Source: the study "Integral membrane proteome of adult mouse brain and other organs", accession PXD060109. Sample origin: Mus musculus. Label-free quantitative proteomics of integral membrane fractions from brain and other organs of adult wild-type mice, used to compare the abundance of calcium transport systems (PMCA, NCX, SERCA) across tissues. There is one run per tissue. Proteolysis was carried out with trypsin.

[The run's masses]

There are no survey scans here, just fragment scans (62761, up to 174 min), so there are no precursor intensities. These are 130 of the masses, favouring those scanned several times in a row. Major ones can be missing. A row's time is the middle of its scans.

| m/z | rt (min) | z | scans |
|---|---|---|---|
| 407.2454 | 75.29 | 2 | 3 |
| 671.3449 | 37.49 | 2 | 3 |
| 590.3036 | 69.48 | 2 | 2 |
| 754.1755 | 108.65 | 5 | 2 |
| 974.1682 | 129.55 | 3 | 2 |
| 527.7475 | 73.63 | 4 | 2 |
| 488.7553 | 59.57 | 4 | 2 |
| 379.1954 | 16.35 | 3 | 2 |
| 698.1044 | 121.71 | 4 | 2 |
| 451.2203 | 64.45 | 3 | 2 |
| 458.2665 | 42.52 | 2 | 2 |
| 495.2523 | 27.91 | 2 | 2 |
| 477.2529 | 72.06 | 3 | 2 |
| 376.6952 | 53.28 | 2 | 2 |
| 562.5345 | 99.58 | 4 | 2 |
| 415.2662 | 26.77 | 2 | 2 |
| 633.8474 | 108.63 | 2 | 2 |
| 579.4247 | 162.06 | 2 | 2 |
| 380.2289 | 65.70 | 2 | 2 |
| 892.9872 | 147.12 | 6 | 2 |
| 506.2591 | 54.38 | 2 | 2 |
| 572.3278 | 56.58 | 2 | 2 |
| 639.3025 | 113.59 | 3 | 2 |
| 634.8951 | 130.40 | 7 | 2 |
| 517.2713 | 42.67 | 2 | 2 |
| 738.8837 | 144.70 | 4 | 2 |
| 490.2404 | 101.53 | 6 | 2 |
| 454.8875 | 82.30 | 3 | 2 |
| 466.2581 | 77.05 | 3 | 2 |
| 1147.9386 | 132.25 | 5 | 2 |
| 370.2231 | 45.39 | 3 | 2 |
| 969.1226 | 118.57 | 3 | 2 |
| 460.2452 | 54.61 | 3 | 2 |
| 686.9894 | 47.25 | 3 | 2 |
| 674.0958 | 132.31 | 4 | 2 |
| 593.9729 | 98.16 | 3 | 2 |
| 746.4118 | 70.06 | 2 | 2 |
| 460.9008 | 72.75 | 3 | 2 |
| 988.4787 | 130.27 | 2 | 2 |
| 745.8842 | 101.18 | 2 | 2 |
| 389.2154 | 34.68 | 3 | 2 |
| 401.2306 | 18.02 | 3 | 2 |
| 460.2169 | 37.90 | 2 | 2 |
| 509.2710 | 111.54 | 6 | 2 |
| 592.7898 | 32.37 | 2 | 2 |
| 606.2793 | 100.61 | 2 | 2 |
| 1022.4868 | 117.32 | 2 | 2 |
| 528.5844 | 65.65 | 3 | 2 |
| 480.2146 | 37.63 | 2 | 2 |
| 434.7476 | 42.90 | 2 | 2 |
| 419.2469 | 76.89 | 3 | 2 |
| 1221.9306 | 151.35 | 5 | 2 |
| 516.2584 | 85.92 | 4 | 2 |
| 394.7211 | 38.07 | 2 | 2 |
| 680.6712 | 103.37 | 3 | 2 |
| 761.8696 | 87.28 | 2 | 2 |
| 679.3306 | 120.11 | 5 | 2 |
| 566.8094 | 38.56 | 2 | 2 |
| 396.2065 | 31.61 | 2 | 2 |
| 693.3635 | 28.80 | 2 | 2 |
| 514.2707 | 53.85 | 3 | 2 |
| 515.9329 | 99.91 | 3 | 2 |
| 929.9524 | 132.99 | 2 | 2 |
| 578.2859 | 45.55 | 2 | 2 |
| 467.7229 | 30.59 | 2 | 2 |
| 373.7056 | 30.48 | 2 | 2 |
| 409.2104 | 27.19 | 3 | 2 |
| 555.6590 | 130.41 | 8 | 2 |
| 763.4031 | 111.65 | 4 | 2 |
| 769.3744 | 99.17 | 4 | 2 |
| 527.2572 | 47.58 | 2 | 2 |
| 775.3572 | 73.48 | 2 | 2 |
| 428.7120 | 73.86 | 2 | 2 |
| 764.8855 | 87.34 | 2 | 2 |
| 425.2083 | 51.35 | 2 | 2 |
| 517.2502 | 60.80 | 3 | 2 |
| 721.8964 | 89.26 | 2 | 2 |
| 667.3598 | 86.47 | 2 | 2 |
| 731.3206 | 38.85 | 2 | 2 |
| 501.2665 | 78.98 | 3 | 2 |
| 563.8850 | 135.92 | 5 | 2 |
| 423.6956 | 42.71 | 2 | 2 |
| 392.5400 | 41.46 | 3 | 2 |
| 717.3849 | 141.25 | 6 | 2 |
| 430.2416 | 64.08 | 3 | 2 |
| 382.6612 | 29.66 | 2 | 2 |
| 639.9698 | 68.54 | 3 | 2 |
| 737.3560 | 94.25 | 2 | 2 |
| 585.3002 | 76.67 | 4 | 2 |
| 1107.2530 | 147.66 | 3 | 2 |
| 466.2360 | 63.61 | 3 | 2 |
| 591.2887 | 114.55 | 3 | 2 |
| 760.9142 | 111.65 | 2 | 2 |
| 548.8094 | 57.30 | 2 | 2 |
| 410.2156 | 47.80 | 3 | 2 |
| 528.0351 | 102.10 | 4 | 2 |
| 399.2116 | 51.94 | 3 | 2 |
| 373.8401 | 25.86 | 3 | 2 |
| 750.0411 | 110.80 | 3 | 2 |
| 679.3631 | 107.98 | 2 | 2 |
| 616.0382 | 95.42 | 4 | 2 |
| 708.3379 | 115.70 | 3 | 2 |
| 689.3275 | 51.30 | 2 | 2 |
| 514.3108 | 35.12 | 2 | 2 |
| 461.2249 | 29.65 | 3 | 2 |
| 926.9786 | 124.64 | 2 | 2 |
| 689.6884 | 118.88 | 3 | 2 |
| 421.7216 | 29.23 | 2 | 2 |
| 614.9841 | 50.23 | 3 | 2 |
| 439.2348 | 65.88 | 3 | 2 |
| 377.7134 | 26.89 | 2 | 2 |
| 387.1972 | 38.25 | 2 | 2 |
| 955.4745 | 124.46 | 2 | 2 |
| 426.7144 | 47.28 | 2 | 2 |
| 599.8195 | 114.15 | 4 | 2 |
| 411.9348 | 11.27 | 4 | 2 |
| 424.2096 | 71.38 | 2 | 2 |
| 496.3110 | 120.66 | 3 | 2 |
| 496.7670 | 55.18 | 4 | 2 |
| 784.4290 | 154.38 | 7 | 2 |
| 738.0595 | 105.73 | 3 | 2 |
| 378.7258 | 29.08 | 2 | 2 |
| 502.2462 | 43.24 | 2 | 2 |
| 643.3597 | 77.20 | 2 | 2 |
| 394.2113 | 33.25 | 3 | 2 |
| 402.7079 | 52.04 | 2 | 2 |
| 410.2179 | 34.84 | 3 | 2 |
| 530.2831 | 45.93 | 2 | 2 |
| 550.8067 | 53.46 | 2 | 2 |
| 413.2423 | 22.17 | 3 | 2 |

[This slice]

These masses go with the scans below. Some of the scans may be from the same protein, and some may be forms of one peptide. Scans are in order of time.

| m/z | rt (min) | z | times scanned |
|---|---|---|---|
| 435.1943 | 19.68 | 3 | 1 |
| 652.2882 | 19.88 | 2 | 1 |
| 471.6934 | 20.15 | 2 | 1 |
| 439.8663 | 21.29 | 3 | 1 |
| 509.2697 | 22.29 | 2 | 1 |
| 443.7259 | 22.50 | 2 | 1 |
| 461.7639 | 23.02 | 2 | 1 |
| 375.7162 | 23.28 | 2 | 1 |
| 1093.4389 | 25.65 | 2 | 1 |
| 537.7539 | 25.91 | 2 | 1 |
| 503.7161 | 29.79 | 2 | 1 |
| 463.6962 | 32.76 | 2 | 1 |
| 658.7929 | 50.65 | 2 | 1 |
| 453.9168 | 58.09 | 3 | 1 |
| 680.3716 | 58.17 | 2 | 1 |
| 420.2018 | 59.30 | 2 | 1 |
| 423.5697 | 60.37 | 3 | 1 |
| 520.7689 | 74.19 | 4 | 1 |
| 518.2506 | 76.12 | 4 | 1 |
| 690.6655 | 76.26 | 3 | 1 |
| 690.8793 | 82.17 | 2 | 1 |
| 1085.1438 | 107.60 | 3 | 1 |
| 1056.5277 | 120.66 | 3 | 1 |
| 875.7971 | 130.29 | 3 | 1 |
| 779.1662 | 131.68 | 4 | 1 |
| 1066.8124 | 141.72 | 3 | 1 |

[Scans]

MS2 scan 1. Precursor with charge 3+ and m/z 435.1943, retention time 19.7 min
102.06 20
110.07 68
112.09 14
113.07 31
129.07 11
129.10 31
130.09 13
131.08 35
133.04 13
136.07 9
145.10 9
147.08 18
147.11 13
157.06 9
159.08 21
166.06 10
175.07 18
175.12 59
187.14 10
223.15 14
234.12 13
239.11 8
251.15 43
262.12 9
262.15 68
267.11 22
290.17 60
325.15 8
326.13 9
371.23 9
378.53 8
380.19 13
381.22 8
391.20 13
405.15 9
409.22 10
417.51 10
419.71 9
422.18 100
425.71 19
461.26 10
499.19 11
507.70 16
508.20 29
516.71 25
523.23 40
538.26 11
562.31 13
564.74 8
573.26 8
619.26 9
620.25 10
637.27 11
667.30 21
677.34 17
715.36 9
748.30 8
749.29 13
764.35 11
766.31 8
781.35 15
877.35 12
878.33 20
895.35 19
Peak annotations: y1 175.12, y2 262.15, y3 422.18, y4 523.23, y4(2+) 262.12, y5 637.27, y6 766.31, y7 895.35, y8(2+) 516.71, y9(2+) 573.26, b2 159.08, b4 409.22, b5 538.26, b6 667.30, b7 781.35, y3-NH3 405.15, y5-H2O 619.26, y5-NH3 620.25, y6-H2O 748.30, y6-NH3 749.29, y7-H2O 877.35, y7-NH3 878.33, y8-H2O(2+) 507.70, y8-NH3(2+) 508.20, y9-NH3(2+) 564.74, b6-H2O(2+) 325.15, a2 131.08, a4 381.22, internal LH-CO 223.15, internal HE-CO 239.11, internal LH 251.15, internal HE 267.11, internal LHE 380.19, immonium E 102.06, immonium H 110.07, immonium R-NH3 112.09, immonium C(cam) 133.04
Ranked matches:
  GTLHEENTC[Carbamidomethyl]SR (99%)

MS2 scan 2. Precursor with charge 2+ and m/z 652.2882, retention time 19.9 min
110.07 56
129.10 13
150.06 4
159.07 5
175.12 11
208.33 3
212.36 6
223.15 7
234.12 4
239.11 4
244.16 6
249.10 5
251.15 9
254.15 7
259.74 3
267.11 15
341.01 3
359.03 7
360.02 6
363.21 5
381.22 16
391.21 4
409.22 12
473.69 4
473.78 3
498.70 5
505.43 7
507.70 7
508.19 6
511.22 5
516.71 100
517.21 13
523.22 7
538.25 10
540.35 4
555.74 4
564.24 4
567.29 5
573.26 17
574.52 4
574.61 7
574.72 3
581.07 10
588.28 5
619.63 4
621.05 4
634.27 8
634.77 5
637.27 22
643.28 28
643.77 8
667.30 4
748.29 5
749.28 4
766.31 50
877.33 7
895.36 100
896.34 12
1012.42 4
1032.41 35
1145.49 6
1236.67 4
The same neutral mass as scan 1, at another charge and at about the same time. Shared peaks include scan 1's b6, y1, y4, y5, y6, y7, y8(2+) and y9(2+).
Peak annotations: y1 175.12, y4 523.22, y5 637.27, y6 766.31, y7 895.36, y8 1032.41, y8(2+) 516.71, y9 1145.49, y9(2+) 573.26, b2 159.07, b4 409.22, b5 538.25, b6 667.30, y6-H2O 748.29, y6-NH3 749.28, y7-H2O 877.33, y8-H2O(2+) 507.70, y8-NH3(2+) 508.19, y9-H2O(2+) 564.24, b3-H2O 254.15, b4-H2O 391.21, a3 244.16, a4 381.22, prec-H2O(2+) 643.28, prec-NH3(2+) 643.77, internal HE-CO 239.11, internal HE-H2O 249.10, internal HE 267.11, immonium H 110.07
Ranked matches:
  GTLHEENTC[Carbamidomethyl]SR (99%)

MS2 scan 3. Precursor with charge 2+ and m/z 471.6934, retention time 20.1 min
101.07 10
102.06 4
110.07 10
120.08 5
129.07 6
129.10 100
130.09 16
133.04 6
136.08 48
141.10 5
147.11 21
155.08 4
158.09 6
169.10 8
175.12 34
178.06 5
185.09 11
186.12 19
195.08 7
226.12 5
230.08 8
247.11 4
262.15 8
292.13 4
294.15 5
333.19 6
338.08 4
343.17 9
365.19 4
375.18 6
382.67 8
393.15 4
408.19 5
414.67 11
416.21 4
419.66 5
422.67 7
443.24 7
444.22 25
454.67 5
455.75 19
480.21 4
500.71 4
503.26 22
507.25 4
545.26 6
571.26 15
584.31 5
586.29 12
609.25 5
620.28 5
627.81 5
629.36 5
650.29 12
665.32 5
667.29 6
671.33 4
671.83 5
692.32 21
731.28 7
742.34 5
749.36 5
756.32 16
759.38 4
Peak annotations: y1 147.11, y2 294.15, y3 408.19, y4 571.26, y5 731.28, y6(2+) 414.67, y1-H2O 129.10, y1-NH3 130.09, y4-CH4SO 507.25, y5-CH4SO 667.29, y6-CH4SO(2+) 382.67, b2-NH3 195.08, immonium C(cam) 133.04, immonium Y 136.08
Ranked matches:
  NPC[Carbamidomethyl]YNM[Oxidation]K (99%)

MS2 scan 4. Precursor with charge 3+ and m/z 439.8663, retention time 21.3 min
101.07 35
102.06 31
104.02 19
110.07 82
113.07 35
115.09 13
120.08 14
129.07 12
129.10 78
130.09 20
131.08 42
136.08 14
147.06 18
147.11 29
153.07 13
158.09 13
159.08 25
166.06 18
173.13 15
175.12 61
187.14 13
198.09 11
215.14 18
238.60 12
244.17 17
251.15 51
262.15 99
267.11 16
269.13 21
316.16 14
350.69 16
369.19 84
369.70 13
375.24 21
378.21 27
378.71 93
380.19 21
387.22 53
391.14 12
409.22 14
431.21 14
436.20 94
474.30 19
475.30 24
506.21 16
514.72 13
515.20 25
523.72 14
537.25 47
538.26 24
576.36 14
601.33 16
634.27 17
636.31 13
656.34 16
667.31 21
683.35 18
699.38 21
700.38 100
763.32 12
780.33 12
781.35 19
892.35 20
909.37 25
Against scan 2, this peptide measures about 14.02 Da heavier. Recurring here: scan 2's b2, b4, b6 and y1. Shifted by that mass, divided by the ion's charge: that scan's y4 to 537.25, y6 to 780.33, y7 to 909.37, y8(2+) to 523.72.
Peak annotations: y1 175.12, y2 262.15, y3 436.20, y4 537.25, y4(2+) 269.13, y6 780.33, y7 909.37, y8(2+) 523.72, b2 159.08, b4 409.22, b6 667.31, b7 781.35, y1-NH3 158.09, y5-NH3 634.27, y7-NH3 892.35, y8-H2O(2+) 514.72, y8-NH3(2+) 515.20, a2 131.08, a3 244.17, internal LHE 380.19, immonium E 102.06, immonium H 110.07
Ranked matches:
  GTLHEENTC[Propionamide]SR (90%)

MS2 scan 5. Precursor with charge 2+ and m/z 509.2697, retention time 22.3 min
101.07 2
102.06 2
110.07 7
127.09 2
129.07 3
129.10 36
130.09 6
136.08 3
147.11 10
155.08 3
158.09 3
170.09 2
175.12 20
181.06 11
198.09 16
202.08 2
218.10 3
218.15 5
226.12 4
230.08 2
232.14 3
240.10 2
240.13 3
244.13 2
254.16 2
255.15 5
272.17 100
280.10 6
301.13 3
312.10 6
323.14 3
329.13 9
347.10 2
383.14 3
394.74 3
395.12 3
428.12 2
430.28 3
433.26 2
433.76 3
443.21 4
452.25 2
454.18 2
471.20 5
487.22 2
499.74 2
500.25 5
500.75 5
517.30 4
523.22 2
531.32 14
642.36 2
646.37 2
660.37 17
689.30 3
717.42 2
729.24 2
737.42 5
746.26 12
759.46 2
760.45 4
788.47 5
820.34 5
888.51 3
Peak annotations: y1 175.12, y2 232.14, y4 430.28, y5 531.32, y6 660.37, y7 788.47, y7(2+) 394.74, y8(2+) 452.25, b2 230.08, b4 487.22, y1-NH3 158.09, y6-H2O 642.36, a2 202.08, immonium E 102.06
Ranked matches:
  NDKETVVGR (99%)

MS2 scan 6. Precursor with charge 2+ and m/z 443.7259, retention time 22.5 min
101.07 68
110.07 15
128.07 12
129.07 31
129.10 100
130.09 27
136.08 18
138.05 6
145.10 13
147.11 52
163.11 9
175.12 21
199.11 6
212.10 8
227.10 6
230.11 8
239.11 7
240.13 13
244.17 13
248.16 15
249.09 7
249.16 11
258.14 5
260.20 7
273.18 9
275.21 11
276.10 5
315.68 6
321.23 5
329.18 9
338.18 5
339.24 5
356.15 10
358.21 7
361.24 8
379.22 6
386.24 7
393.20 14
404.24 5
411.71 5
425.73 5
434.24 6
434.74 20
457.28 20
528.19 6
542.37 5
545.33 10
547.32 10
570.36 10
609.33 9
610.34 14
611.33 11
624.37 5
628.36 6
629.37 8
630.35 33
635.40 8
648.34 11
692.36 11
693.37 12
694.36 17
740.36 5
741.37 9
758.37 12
Peak annotations: y1 147.11, y5 648.34, y6(2+) 393.20, b2 239.11, b4 528.19, y1-H2O 129.10, y1-NH3 130.09, immonium H 110.07
Ranked matches:
  THEC[Carbamidomethyl]LVK (98%)

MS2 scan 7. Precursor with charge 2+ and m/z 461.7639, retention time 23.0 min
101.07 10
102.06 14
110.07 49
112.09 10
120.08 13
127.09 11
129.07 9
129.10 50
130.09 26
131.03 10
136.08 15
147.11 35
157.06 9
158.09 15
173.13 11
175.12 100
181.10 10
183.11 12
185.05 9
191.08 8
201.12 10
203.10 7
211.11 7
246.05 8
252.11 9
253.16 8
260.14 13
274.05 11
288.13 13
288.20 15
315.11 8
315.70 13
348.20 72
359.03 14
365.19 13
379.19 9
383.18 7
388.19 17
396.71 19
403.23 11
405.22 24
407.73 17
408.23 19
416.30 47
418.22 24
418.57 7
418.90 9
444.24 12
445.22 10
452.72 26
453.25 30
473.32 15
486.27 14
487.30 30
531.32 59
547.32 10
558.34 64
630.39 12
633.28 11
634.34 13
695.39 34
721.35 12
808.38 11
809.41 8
Peak annotations: y1 175.12, y4 487.30, y5 558.34, y6 695.39, y6(2+) 348.20, y7(2+) 405.22, b3 365.19, y1-NH3 158.09, y7-NH3(2+) 396.71, b2-NH3 211.11, b4-H2O 418.22, prec-NH3(2+) 453.25, immonium H 110.07, immonium R-NH3 112.09
Ranked matches:
  LNHANVVR (99%)

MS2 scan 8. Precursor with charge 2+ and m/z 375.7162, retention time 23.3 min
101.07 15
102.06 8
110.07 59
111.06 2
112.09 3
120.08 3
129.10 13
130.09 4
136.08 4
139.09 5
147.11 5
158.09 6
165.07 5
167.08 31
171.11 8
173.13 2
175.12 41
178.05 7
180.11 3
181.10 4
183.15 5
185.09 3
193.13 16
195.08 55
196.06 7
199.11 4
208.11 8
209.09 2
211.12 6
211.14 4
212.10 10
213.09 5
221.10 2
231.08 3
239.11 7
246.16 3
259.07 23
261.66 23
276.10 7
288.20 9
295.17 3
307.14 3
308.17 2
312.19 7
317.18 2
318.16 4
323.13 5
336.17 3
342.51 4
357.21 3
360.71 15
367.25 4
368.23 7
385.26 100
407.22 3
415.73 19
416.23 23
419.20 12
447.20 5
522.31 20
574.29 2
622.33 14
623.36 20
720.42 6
Peak annotations: none made
Ranked matches: unassigned

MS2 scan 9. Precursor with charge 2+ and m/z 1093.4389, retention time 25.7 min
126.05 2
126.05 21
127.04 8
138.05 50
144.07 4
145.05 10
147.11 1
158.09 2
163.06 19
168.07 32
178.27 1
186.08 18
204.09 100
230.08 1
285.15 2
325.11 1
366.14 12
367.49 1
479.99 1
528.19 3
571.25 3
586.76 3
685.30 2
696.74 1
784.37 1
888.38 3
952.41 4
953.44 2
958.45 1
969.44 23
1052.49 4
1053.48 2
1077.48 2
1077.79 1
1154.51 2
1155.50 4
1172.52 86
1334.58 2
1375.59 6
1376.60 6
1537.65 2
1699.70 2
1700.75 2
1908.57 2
Peak annotations: y1 147.11, y4 571.25, y5 685.30, y6 784.37, b3 285.15, a2 158.09, oxonium HexNAc fragment 138.05, oxonium HexNAc fragment 144.07, oxonium HexNAc-2H2O 168.07, oxonium HexNAc-H2O 186.08, oxonium HexNAc 204.09, oxonium HexHexNAc 366.14, oxonium Hex2HexNAc 528.19, Y1(2+) 586.76, Y0 969.44, Y1 1172.52, Y2 1375.59, Y3 1537.65, Y4 1699.70, Y2+i 1376.60
Ranked matches:
  NAVN[Glycan:HexNAc2Hex5]C[Carbamidomethyl]TYK (90%)

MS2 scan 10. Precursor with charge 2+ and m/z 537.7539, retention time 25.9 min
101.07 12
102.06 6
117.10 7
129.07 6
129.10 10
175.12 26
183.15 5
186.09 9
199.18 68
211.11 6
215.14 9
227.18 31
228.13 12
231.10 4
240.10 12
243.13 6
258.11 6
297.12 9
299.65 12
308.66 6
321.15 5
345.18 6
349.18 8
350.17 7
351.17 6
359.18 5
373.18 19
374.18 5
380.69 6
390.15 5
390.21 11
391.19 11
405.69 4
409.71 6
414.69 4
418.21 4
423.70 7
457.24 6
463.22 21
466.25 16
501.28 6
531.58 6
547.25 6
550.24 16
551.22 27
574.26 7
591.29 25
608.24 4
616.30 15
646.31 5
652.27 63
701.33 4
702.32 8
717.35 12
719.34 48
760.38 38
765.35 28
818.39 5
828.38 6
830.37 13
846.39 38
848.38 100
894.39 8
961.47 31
Peak annotations: y1 175.12, y3 390.21, y4 550.24, y6 760.38, y6(2+) 380.69, y3-NH3 373.18, b3-H2O 297.12, a1 102.06, immonium Q 101.07
Ranked matches:
  EGQPIC[Carbamidomethyl]SQR (70%)
Probable co-eluting peptide: RTDKDTEITC[Carbamidomethyl]SER/3 at m/z 537.59, with y3 391.19, b4 501.28, y4 551.22, y5 652.27, b6 717.35, y6 765.35, b7 846.39, y7 894.39

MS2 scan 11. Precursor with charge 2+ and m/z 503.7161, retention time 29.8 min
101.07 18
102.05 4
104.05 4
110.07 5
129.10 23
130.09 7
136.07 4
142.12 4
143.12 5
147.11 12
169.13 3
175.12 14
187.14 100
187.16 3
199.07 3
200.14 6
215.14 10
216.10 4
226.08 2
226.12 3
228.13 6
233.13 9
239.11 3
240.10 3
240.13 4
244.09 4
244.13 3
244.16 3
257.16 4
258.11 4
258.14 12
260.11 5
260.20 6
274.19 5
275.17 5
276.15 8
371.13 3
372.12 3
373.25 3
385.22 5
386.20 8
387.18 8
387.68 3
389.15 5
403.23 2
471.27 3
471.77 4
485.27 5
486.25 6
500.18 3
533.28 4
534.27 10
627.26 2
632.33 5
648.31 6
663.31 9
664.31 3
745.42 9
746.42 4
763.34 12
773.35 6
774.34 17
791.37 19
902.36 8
Peak annotations: y1 175.12, y2 274.19, y3 373.25, y4 533.28, y5 648.31, y6 763.34, b2 244.09, y2-NH3 257.16, b2-H2O 226.08, a2 216.10, immonium E 102.05
Ranked matches:
  NEDDC[Carbamidomethyl]VVR (90%)

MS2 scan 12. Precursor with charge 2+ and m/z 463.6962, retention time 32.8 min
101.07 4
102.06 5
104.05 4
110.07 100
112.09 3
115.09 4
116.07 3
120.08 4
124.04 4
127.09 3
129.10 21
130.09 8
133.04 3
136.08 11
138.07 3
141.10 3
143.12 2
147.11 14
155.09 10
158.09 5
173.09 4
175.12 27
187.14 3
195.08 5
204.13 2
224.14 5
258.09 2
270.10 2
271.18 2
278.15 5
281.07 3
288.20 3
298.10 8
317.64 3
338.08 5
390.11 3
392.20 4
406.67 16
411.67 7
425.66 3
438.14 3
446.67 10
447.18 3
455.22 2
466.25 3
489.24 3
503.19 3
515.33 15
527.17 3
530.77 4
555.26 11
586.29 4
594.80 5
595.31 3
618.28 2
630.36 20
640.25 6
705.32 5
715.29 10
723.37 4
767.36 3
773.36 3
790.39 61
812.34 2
Relative to scan 3, the neutral mass is about 15.99 Da lighter. The peaks in common include scan 3's y1. Shifted by that mass, divided by the ion's charge: that scan's y2 to 278.15, y3 to 392.20, y4 to 555.26, y5 to 715.29, y6(2+) to 406.67.
Peak annotations: y1 147.11, y2 278.15, y3 392.20, y4 555.26, y5 715.29, y6 812.34, y6(2+) 406.67, y1-H2O 129.10, y1-NH3 130.09, b2-NH3 195.08, immonium M 104.05, immonium C(cam) 133.04, immonium Y 136.08
Ranked matches:
  NPC[Carbamidomethyl]YNMK (99%)

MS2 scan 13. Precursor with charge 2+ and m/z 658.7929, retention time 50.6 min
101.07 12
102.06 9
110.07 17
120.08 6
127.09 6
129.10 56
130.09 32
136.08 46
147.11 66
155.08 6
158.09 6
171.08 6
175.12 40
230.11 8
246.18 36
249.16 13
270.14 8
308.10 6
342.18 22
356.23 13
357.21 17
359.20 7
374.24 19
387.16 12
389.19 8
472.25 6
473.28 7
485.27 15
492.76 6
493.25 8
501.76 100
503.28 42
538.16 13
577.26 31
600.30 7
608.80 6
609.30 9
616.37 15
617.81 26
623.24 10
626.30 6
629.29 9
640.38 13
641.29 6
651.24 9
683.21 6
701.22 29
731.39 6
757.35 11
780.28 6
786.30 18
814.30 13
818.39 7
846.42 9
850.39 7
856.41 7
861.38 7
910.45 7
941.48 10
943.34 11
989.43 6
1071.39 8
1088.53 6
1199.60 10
Peak annotations: y1 147.11, y2 246.18, y3 374.24, y4 503.28, y5 616.37, y6 731.39, y7 846.42, y8(2+) 501.76, y9(2+) 577.26, b5 701.22, b6 814.30, b7 943.34, y1-H2O 129.10, y1-NH3 130.09, y3-H2O 356.23, y3-NH3 357.21, y4-H2O 485.27, y8-H2O(2+) 492.76, y8-NH3(2+) 493.25, b5-H2O 683.21, a6 786.30, internal C[Trioxidation]R 308.10, internal RDD 387.16, internal C[Trioxidation]RDD 538.16, immonium Q 101.07, immonium E 102.06, immonium Y 136.08
Ranked matches:
  YC[Trioxidation]RDDIEQVK (90%)

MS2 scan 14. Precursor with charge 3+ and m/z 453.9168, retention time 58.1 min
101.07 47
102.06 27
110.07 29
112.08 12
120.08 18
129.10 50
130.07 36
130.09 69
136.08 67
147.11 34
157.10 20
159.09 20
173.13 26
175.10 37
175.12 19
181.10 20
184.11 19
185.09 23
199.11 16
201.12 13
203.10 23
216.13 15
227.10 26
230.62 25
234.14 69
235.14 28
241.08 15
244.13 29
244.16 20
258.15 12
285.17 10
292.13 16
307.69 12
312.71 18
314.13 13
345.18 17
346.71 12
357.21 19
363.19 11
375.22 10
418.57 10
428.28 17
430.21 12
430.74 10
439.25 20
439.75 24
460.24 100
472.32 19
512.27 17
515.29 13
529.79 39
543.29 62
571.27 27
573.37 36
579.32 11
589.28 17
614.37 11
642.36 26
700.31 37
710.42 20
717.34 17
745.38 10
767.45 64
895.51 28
Peak annotations: y1 175.12, y4 472.32, y5 573.37, y6 710.42, y7 767.45, y8 895.51, y9(2+) 529.79, y10(2+) 579.32, b2 203.10, y6-H2O(2+) 346.71, y7-H2O(2+) 375.22, y8-H2O(2+) 439.25, y8-NH3(2+) 439.75, b2-H2O 185.09, a2 175.10, immonium Q 101.07, immonium H 110.07, immonium Y 136.08
Ranked matches:
  TTVYQGHTALLR (99%)
Probable co-eluting peptide: KDIWVQEPESK/3 at m/z 453.57, with y1 147.11, y2 234.14, b2 244.13, b3 357.21, y3 363.19, y4 460.24, b4 543.29, y5 589.28, b5 642.36, y6 717.34

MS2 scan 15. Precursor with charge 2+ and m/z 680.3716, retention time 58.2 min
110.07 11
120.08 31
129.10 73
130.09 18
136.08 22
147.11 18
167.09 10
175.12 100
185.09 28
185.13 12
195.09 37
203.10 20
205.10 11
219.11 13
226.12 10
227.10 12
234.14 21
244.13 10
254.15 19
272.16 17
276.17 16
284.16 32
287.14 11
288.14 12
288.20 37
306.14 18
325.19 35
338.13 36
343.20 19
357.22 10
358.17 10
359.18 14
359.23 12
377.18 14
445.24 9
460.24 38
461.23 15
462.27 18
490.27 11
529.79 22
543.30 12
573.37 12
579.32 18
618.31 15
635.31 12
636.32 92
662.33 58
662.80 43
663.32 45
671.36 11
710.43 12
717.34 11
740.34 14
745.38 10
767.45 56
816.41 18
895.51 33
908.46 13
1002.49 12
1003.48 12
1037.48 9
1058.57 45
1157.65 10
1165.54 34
The same neutral mass as scan 14, in a different charge state and at about the same time. Shared peaks include scan 14's b2, y1, y5, y6, y7, y8, y9(2+) and y10(2+).
Peak annotations: y1 175.12, y2 288.20, y5 573.37, y6 710.43, y7 767.45, y8 895.51, y9 1058.57, y9(2+) 529.79, y10 1157.65, y10(2+) 579.32, b2 203.10, b2-H2O 185.09, b3-H2O 284.16, prec-H2O(2+) 671.36, immonium H 110.07, immonium Y 136.08
Ranked matches:
  TTVYQGHTALLR (99%)
Probable co-eluting peptide: KDIWVQEPESK/2 at m/z 679.85, with y1 147.11, y2 234.14, b2 244.13, y4 460.24, y6 717.34, y7 816.41, y8 1002.49

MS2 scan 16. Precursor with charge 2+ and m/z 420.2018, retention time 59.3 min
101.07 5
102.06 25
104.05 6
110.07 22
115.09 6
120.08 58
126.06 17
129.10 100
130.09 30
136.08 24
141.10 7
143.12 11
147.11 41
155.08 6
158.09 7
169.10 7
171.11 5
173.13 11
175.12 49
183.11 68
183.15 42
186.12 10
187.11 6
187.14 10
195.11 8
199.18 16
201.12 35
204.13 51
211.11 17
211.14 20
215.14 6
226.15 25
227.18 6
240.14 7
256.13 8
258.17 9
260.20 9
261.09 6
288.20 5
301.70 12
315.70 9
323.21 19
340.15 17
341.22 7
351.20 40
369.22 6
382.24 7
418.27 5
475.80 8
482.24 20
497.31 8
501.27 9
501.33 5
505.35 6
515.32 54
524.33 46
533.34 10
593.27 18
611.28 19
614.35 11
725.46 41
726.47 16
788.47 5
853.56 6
Peak annotations: y1 147.11, y2 204.13, y3 351.20, y4 482.24, y5 611.28, y1-H2O 129.10, y1-NH3 130.09, y2-H2O 186.12, y2-NH3 187.11, y5-H2O 593.27, b2-H2O 211.11, b3-H2O 340.15, a1 102.06, a2 201.12, immonium M 104.05, immonium F 120.08
Ranked matches:
  EVEMFGK (99%)
Probable co-eluting peptide: LPPPKPLPGTLK/3 at m/z 419.94, with b2 211.14, y2 260.20, y4 418.27, y5 515.32, b5 533.34, y7 725.46

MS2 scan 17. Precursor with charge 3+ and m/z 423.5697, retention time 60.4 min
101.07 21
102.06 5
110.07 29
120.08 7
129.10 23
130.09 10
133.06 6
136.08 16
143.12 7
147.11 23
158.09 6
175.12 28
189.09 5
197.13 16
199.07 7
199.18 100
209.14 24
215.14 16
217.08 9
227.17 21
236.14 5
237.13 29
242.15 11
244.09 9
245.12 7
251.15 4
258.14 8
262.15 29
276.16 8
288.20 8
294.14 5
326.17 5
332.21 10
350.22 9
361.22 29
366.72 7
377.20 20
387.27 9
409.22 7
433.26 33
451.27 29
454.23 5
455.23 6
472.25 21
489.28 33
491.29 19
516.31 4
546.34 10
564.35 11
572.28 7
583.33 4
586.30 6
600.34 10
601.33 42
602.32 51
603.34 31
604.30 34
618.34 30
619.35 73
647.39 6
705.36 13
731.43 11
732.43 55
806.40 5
Peak annotations: y1 175.12, y2 262.15, y3 361.22, y4 489.28, y5 604.30, y6 705.36, b2 237.13, b3 350.22, b4 451.27, b5 564.35, y1-NH3 158.09, y2-NH3 245.12, y4-NH3 472.25, y4-H2O(2+) 236.14, y5-H2O 586.30, y5-NH3(2+) 294.14, b3-H2O 332.21, b4-H2O 433.26, b5-H2O 546.34, b6-H2O 647.39, a2 209.14, immonium Q 101.07, immonium H 110.07
Ranked matches:
  HVLTLTDQVSR (99%)

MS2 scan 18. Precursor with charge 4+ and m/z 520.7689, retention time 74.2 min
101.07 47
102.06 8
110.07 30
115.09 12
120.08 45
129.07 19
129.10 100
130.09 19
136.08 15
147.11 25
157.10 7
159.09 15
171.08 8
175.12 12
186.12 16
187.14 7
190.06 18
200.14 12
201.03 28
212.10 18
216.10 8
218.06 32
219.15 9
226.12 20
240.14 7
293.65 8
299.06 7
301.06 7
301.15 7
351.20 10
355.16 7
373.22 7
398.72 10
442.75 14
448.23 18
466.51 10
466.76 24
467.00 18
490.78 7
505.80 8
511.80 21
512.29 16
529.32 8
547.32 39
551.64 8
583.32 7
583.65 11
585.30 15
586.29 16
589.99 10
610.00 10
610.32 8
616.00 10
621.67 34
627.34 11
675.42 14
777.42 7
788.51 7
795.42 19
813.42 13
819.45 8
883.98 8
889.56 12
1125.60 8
Peak annotations: y1 147.11, y3 351.20, y5 547.32, y6 675.42, y7 788.51, y8 889.56, y14(2+) 819.45, y16(3+) 621.67, y16(4+) 466.51, b2 218.06, y1-H2O 129.10, y1-NH3 130.09, a2 190.06, internal PQE 355.16, immonium Q 101.07, immonium E 102.06, immonium F 120.08
Ranked matches:
  GC[Carbamidomethyl]PQEKEQSFTIKPVGFK (90%)

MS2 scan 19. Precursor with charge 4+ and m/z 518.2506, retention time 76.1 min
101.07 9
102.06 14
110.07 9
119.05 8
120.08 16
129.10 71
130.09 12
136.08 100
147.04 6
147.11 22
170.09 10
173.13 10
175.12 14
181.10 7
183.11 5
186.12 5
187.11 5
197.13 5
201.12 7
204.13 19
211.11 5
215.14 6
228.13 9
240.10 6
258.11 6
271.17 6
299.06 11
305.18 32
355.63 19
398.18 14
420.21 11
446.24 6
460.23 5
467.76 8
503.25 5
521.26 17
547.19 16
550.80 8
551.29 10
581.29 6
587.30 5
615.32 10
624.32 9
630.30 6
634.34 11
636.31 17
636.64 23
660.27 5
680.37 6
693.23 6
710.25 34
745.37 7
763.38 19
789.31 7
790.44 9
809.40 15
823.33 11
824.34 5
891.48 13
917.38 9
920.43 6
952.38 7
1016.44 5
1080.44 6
Peak annotations: y1 147.11, y2 204.13, y3 305.18, y4 420.21, y5 521.26, y6 634.34, y7 763.38, y8 891.48, y8(2+) 446.24, y11(2+) 624.32, y16(3+) 636.31, b5 710.25, b5(2+) 355.63, b6 823.33, b7 952.38, b8 1080.44, y1-H2O 129.10, y1-NH3 130.09, y2-H2O 186.12, y2-NH3 187.11, y5-H2O 503.25, y7-H2O 745.37, y10-H2O(2+) 550.80, y10-NH3(2+) 551.29, y11-H2O(2+) 615.32, b5-NH3 693.23, internal LT-H2O 197.13, internal LT 215.14, internal QV 228.13, internal EQ-H2O 240.10, internal EQ 258.11, internal C[Carbamidomethyl]RDD 547.19, immonium Q 101.07, immonium E 102.06, immonium Y 136.08, y16(3+)+i 636.64
Ranked matches:
  YC[Carbamidomethyl]RDDIEQVKELTDTGK (99%)

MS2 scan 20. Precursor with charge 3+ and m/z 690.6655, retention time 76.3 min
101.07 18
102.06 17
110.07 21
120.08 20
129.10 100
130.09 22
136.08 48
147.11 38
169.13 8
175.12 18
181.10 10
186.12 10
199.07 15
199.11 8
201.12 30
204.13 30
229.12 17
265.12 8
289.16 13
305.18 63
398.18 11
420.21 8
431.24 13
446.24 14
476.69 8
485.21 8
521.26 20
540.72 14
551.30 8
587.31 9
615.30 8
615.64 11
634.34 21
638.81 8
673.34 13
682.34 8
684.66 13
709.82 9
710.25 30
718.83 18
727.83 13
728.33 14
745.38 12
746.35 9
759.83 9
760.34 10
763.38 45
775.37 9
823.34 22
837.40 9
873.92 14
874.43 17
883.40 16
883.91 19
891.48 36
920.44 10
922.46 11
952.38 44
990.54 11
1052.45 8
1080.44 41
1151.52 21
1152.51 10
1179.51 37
Same neutral mass as scan 19, in a different charge state and at about the same time. The peaks in common include that scan's y2, y3, y4, y5, y6, y7, y8 and y8(2+).
Peak annotations: y1 147.11, y2 204.13, y3 305.18, y4 420.21, y5 521.26, y6 634.34, y7 763.38, y8 891.48, y8(2+) 446.24, y9 990.54, b6 823.34, b7 952.38, b7(2+) 476.69, b8 1080.44, b8(2+) 540.72, b9 1179.51, b11(2+) 718.83, b12(2+) 775.37, b14(2+) 883.40, y1-H2O 129.10, y1-NH3 130.09, y2-H2O 186.12, y7-H2O 745.38, y7-NH3 746.35, y10-NH3(2+) 551.30, b11-H2O(2+) 709.82, a8 1052.45, a9 1151.52, prec-H2O(3+) 684.66, internal DI-CO 201.12, internal DI 229.12, immonium Q 101.07, immonium E 102.06, immonium Y 136.08, b14(2+)+i 883.91
Ranked matches:
  YC[Carbamidomethyl]RDDIEQVKELTDTGK (99%)

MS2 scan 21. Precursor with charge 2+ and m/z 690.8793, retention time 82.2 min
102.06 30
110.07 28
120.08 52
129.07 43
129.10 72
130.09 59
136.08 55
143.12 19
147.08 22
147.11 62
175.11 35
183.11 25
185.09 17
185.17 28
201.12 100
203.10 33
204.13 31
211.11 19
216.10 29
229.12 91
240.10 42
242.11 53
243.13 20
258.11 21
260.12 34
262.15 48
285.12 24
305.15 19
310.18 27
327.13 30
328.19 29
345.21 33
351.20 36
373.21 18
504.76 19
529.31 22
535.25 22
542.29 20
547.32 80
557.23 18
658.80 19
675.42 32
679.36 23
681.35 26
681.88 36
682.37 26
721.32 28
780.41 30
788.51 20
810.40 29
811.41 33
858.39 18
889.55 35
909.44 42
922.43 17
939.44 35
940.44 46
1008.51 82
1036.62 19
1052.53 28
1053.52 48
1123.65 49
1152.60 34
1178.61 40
Compared with scan 18, this peptide measures about 699.30 Da lighter. Shared peaks include that scan's y1, y3, y5, y6, y7 and y8.
Peak annotations: y1 147.11, y3 351.20, y5 547.32, y6 675.42, y7 788.51, y8 889.55, y9 1036.62, y10 1123.65, b2 258.11, y1-H2O 129.10, y1-NH3 130.09, b2-H2O 240.10, b3-H2O 327.13, a1 102.06, prec-H2O(2+) 681.88, prec-NH3(2+) 682.37, immonium F 120.08
Ranked matches:
  EQSFTIKPVGFK (99%)
Probable co-eluting peptide: TTGIVETHFTFK/2 at m/z 690.86, with b2 203.10, b3 260.12, y5 679.36, y6 780.41, y7 909.44, y8 1008.51

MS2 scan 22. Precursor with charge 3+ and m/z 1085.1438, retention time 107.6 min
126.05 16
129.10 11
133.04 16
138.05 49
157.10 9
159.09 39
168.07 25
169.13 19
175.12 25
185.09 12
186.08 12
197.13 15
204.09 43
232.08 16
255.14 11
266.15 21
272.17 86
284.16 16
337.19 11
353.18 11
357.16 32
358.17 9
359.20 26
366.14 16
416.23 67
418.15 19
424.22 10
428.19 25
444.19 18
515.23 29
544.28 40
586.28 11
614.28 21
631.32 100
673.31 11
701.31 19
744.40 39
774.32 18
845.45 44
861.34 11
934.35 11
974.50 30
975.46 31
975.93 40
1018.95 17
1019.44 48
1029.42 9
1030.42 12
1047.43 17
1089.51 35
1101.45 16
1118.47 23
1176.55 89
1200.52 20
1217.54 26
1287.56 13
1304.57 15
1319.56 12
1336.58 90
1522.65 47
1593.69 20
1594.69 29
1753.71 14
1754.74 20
Peak annotations: y1 175.12, y2 272.17, y3 359.20, y4 416.23, y5 544.28, y6 631.32, y7 744.40, y8 845.45, y9 974.50, y10 1089.51, y11 1176.55, y12 1336.58, y13 1522.65, y14 1593.69, y15 1753.71, y18(2+) 1018.95, b2 157.10, b4 358.17, b7 774.32, b8 934.35, b9 1047.43, b10 1118.47, b11 1217.54, b12 1304.57, y2-NH3 255.14, y6-NH3 614.28, y12-NH3 1319.56, b9-H2O 1029.42, b9-NH3 1030.42, b10-NH3 1101.45, b11-NH3 1200.52, b12-NH3 1287.56, a2 129.10, a9 1019.44, internal PV-CO 169.13, internal SP 185.09, internal PV 197.13, internal C[Carbamidomethyl]A 232.08, internal VSP-H2O 266.15, internal VSP 284.16, internal PVC[Carbamidomethyl] 357.16, internal C[Carbamidomethyl]AW 418.15, internal PVC[Carbamidomethyl]A 428.19, internal SPVC[Carbamidomethyl] 444.19, immonium C(cam) 133.04, immonium W 159.09, y14+i 1594.69
Ranked matches:
  GVNSC[Carbamidomethyl]QQC[Carbamidomethyl]LAVSPVC[Carbamidomethyl]AWC[Carbamidomethyl]SDETLSQGSPR (99%)

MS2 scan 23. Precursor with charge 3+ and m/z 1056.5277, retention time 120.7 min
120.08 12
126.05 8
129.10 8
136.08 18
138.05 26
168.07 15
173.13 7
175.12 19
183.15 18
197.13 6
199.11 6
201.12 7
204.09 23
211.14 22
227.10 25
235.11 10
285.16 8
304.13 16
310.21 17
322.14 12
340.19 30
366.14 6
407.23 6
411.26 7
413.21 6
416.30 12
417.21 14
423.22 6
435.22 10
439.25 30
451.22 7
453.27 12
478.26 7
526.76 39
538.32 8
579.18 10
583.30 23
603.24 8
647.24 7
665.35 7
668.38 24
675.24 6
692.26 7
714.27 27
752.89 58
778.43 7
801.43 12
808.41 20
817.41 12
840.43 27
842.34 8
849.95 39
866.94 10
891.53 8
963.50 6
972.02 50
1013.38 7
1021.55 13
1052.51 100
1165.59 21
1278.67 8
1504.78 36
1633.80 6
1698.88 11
Peak annotations: y1 175.12, y3 416.30, y5 668.38, y7 840.43, y9 1052.51, y9(2+) 526.76, y10 1165.59, y10(2+) 583.30, y11 1278.67, y13 1504.78, y13(2+) 752.89, y14 1633.80, y14(2+) 817.41, y15(2+) 866.94, y17(2+) 972.02, y18(2+) 1021.55, b2 235.11, b3 322.14, b4 435.22, b6 714.27, b7 842.34, b9 1013.38, y14-H2O(2+) 808.41, y17-NH3(2+) 963.50, b3-H2O 304.13, b4-H2O 417.21, a4 407.23, internal SI-CO 173.13, internal PI-CO 183.15, internal VP 197.13, internal EP-CO 199.11, internal SI 201.12, internal PI 211.14, internal EP 227.10, internal NGI 285.16, internal IVP 310.21, internal PEI 340.19, internal QNGI 413.21, internal PIVE 439.25, internal PEIL 453.27, internal PIVEPE 665.35, immonium Y 136.08
Ranked matches:
  YASIC[Trioxidation]QQNGIVPIVEPEILPDGDHDLKR (85%)

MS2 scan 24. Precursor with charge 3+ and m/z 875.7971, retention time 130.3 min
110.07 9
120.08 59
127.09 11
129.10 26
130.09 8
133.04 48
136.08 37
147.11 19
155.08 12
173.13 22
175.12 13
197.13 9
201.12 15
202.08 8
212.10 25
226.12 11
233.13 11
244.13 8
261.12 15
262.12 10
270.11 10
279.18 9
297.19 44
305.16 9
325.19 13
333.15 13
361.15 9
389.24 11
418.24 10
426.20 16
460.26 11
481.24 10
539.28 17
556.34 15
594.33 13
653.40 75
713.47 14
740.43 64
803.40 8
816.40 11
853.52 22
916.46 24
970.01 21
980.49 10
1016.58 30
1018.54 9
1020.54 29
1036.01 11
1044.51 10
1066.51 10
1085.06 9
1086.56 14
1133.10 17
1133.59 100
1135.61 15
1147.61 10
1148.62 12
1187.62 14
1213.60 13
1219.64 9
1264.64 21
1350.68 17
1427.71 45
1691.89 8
Peak annotations: y1 147.11, y5 556.34, y6 653.40, y7 740.43, y8 853.52, y9 1016.58, y10 1147.61, y1-H2O 129.10, y1-NH3 130.09, y22-NH3(2+) 1219.64, internal GFG 262.12, immonium F 120.08, immonium Y 136.08, y10+i 1148.62
Ranked matches:
  IGFGAFVDKPVSPYMYISPPQAIK (90%)

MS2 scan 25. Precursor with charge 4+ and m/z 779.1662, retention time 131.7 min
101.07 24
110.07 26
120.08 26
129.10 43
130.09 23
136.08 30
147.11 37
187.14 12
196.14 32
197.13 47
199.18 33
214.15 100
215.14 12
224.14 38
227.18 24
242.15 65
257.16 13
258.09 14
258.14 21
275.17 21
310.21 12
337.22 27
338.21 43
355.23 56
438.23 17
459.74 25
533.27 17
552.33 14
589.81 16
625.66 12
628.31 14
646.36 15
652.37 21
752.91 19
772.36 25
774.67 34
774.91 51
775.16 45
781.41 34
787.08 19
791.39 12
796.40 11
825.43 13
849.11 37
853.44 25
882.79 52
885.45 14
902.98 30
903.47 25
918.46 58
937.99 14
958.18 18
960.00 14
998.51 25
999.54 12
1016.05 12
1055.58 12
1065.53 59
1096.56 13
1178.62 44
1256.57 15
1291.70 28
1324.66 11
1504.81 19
Peak annotations: y1 147.11, y2 275.17, y3 438.23, y5 652.37, y6 781.41, y7 918.46, y7(2+) 459.74, y8 1065.53, y8(2+) 533.27, y9 1178.62, y9(2+) 589.81, y10 1291.70, y10(2+) 646.36, y13 1504.81, y13(2+) 752.91, y16(2+) 937.99, y16(3+) 625.66, y20(3+) 787.08, y21(3+) 825.43, y22(3+) 849.11, y23(3+) 882.79, y25(3+) 958.18, b2 242.15, b3 355.23, y1-H2O 129.10, y1-NH3 130.09, y2-H2O 257.16, y2-NH3 258.14, b2-H2O 224.14, b3-H2O 337.22, b3-NH3 338.21, b5-NH3 552.33, b8-NH3 853.44, b14-H2O(2+) 796.40, b17-H2O(2+) 902.98, b17-NH3(2+) 903.47, b18-NH3(2+) 960.00, b19-H2O(2+) 1016.05, a1 101.07, a2 214.15, prec-H2O(4+) 774.67, prec-NH3(4+) 774.91, internal LT-CO 187.14, internal LT-H2O 197.13, internal LL-CO 199.18, internal LT 215.14, internal LL 227.18, internal PC[Carbamidomethyl] 258.09, immonium H 110.07, immonium F 120.08, immonium Y 136.08, prec-NH3(4+)+i 775.16
Ranked matches:
  QLLLTADDRVNPC[Carbamidomethyl]IGGVILFHETLYQK (99%)

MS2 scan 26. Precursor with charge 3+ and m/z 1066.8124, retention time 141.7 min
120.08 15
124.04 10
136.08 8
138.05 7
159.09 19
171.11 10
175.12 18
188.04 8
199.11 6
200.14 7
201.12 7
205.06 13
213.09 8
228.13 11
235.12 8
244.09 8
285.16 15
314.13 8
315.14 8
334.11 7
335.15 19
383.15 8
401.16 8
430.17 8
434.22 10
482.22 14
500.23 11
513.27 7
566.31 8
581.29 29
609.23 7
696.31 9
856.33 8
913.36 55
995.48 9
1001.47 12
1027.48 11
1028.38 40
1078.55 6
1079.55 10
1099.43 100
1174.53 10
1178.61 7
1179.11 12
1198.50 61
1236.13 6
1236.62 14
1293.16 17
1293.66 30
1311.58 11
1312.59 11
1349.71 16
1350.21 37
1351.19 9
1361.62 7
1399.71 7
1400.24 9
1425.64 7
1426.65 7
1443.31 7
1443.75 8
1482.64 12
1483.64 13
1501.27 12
Peak annotations: y1 175.12, y2 335.15, y3 434.22, y4 581.29, y5 696.31, y6 856.33, y7 913.36, y8 1028.38, y9 1099.43, y10 1198.50, y11 1311.58, y12 1425.64, y13 1482.64, b2 205.06, b3 334.11, b5 609.23, b9 1027.48, b10 1174.53, internal LG 171.11, internal NL-CO 200.14, internal NL 228.13, internal PH 235.12, internal QD 244.09, internal LGN 285.16, internal WQD 430.17, internal PHLAF 566.31, immonium F 120.08, immonium W 159.09, y11+i 1312.59, y12+i 1426.65, y13+i 1483.64
Ranked matches:
  GM[Oxidation]EQFPHLAFWQDLGNLVADGC[Carbamidomethyl]DFVC[Carbamidomethyl]R (99%)

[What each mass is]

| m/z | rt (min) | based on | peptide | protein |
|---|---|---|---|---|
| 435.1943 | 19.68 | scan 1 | GTLHEENTC[Carbamidomethyl]SR | Itgb3 |
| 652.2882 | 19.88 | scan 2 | GTLHEENTC[Carbamidomethyl]SR | Itgb3 |
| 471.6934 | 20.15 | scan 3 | NPC[Carbamidomethyl]YNM[Oxidation]K | Itgb3 |
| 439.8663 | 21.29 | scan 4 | GTLHEENTC[Propionamide]SR | Itgb3 |
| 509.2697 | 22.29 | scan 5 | NDKETVVGR | M6pr |
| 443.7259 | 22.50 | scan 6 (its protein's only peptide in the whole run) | THEC[Carbamidomethyl]LVK | Plekha2 (rests on one peptide) |
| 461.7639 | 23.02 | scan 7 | LNHANVVR | Ptk7 |
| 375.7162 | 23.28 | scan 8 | no label | - |
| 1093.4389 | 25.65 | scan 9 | NAVN[Glycan:HexNAc2Hex5]C[Carbamidomethyl]TYK | Itgb3 |
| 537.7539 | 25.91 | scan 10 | EGQPIC[Carbamidomethyl]SQR (uncertain) | Itgb3, if the peptide is right |
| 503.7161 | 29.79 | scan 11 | NEDDC[Carbamidomethyl]VVR | Itgb3 |
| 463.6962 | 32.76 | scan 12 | NPC[Carbamidomethyl]YNMK | Itgb3 |
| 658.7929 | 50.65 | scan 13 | YC[Trioxidation]RDDIEQVK | Itgb3 |
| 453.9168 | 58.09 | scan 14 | TTVYQGHTALLR | Ptk7 |
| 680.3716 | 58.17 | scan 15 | TTVYQGHTALLR | Ptk7 |
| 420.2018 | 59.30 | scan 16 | EVEMFGK | Ptk7 |
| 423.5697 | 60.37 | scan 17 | HVLTLTDQVSR | Itgb3 |
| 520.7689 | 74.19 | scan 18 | GC[Carbamidomethyl]PQEKEQSFTIKPVGFK | Itgb3 |
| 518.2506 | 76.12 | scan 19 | YC[Carbamidomethyl]RDDIEQVKELTDTGK | Itgb3 |
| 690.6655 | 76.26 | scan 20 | YC[Carbamidomethyl]RDDIEQVKELTDTGK | Itgb3 |
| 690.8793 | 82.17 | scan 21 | EQSFTIKPVGFK | Itgb3 |
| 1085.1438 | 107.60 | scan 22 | GVNSC[Carbamidomethyl]QQC[Carbamidomethyl]LAVSPVC[Carbamidomethyl]AWC[Carbamidomethyl]SDETLSQGSPR | Itgb3 |
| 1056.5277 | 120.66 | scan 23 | YASIC[Trioxidation]QQNGIVPIVEPEILPDGDHDLKR | Aldoa (or a close relative) |
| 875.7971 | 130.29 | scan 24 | IGFGAFVDKPVSPYMYISPPQAIK | Itgb3 |
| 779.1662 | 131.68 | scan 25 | QLLLTADDRVNPC[Carbamidomethyl]IGGVILFHETLYQK | Aldoa |
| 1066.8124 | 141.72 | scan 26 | GM[Oxidation]EQFPHLAFWQDLGNLVADGC[Carbamidomethyl]DFVC[Carbamidomethyl]R | M6pr |

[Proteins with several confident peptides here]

- Scans 1, 2, 3, 4, 9, 11, 12, 13, 17, 18, 19, 20, 21, 22 and 24: 11 peptides of Integrin beta-3 (Itgb3, O54890). These scans cover residues 34-62, 176-206, 217-227, 430-447 and 648-691 of its 787 residues. Scan 10 may belong here too.
- Scans 5 and 26: 2 peptides of Cation-dependent mannose-6-phosphate receptor (M6pr, P24668). These scans cover residues 98-106 and 220-246 of its 278 residues.
- Scans 7, 14, 15 and 16: 3 peptides of Inactive tyrosine-protein kinase 7 (Ptk7, Q8BKG3). These scans cover residues 593-604 and 838-852 of its 1062 residues.
- Scans 23 and 25: 2 peptides of Fructose-bisphosphate aldolase A (Aldoa, P05064). These scans cover residues 61-87 and 174-201 of its 364 residues. 1 of the peptides could also come from a close relative.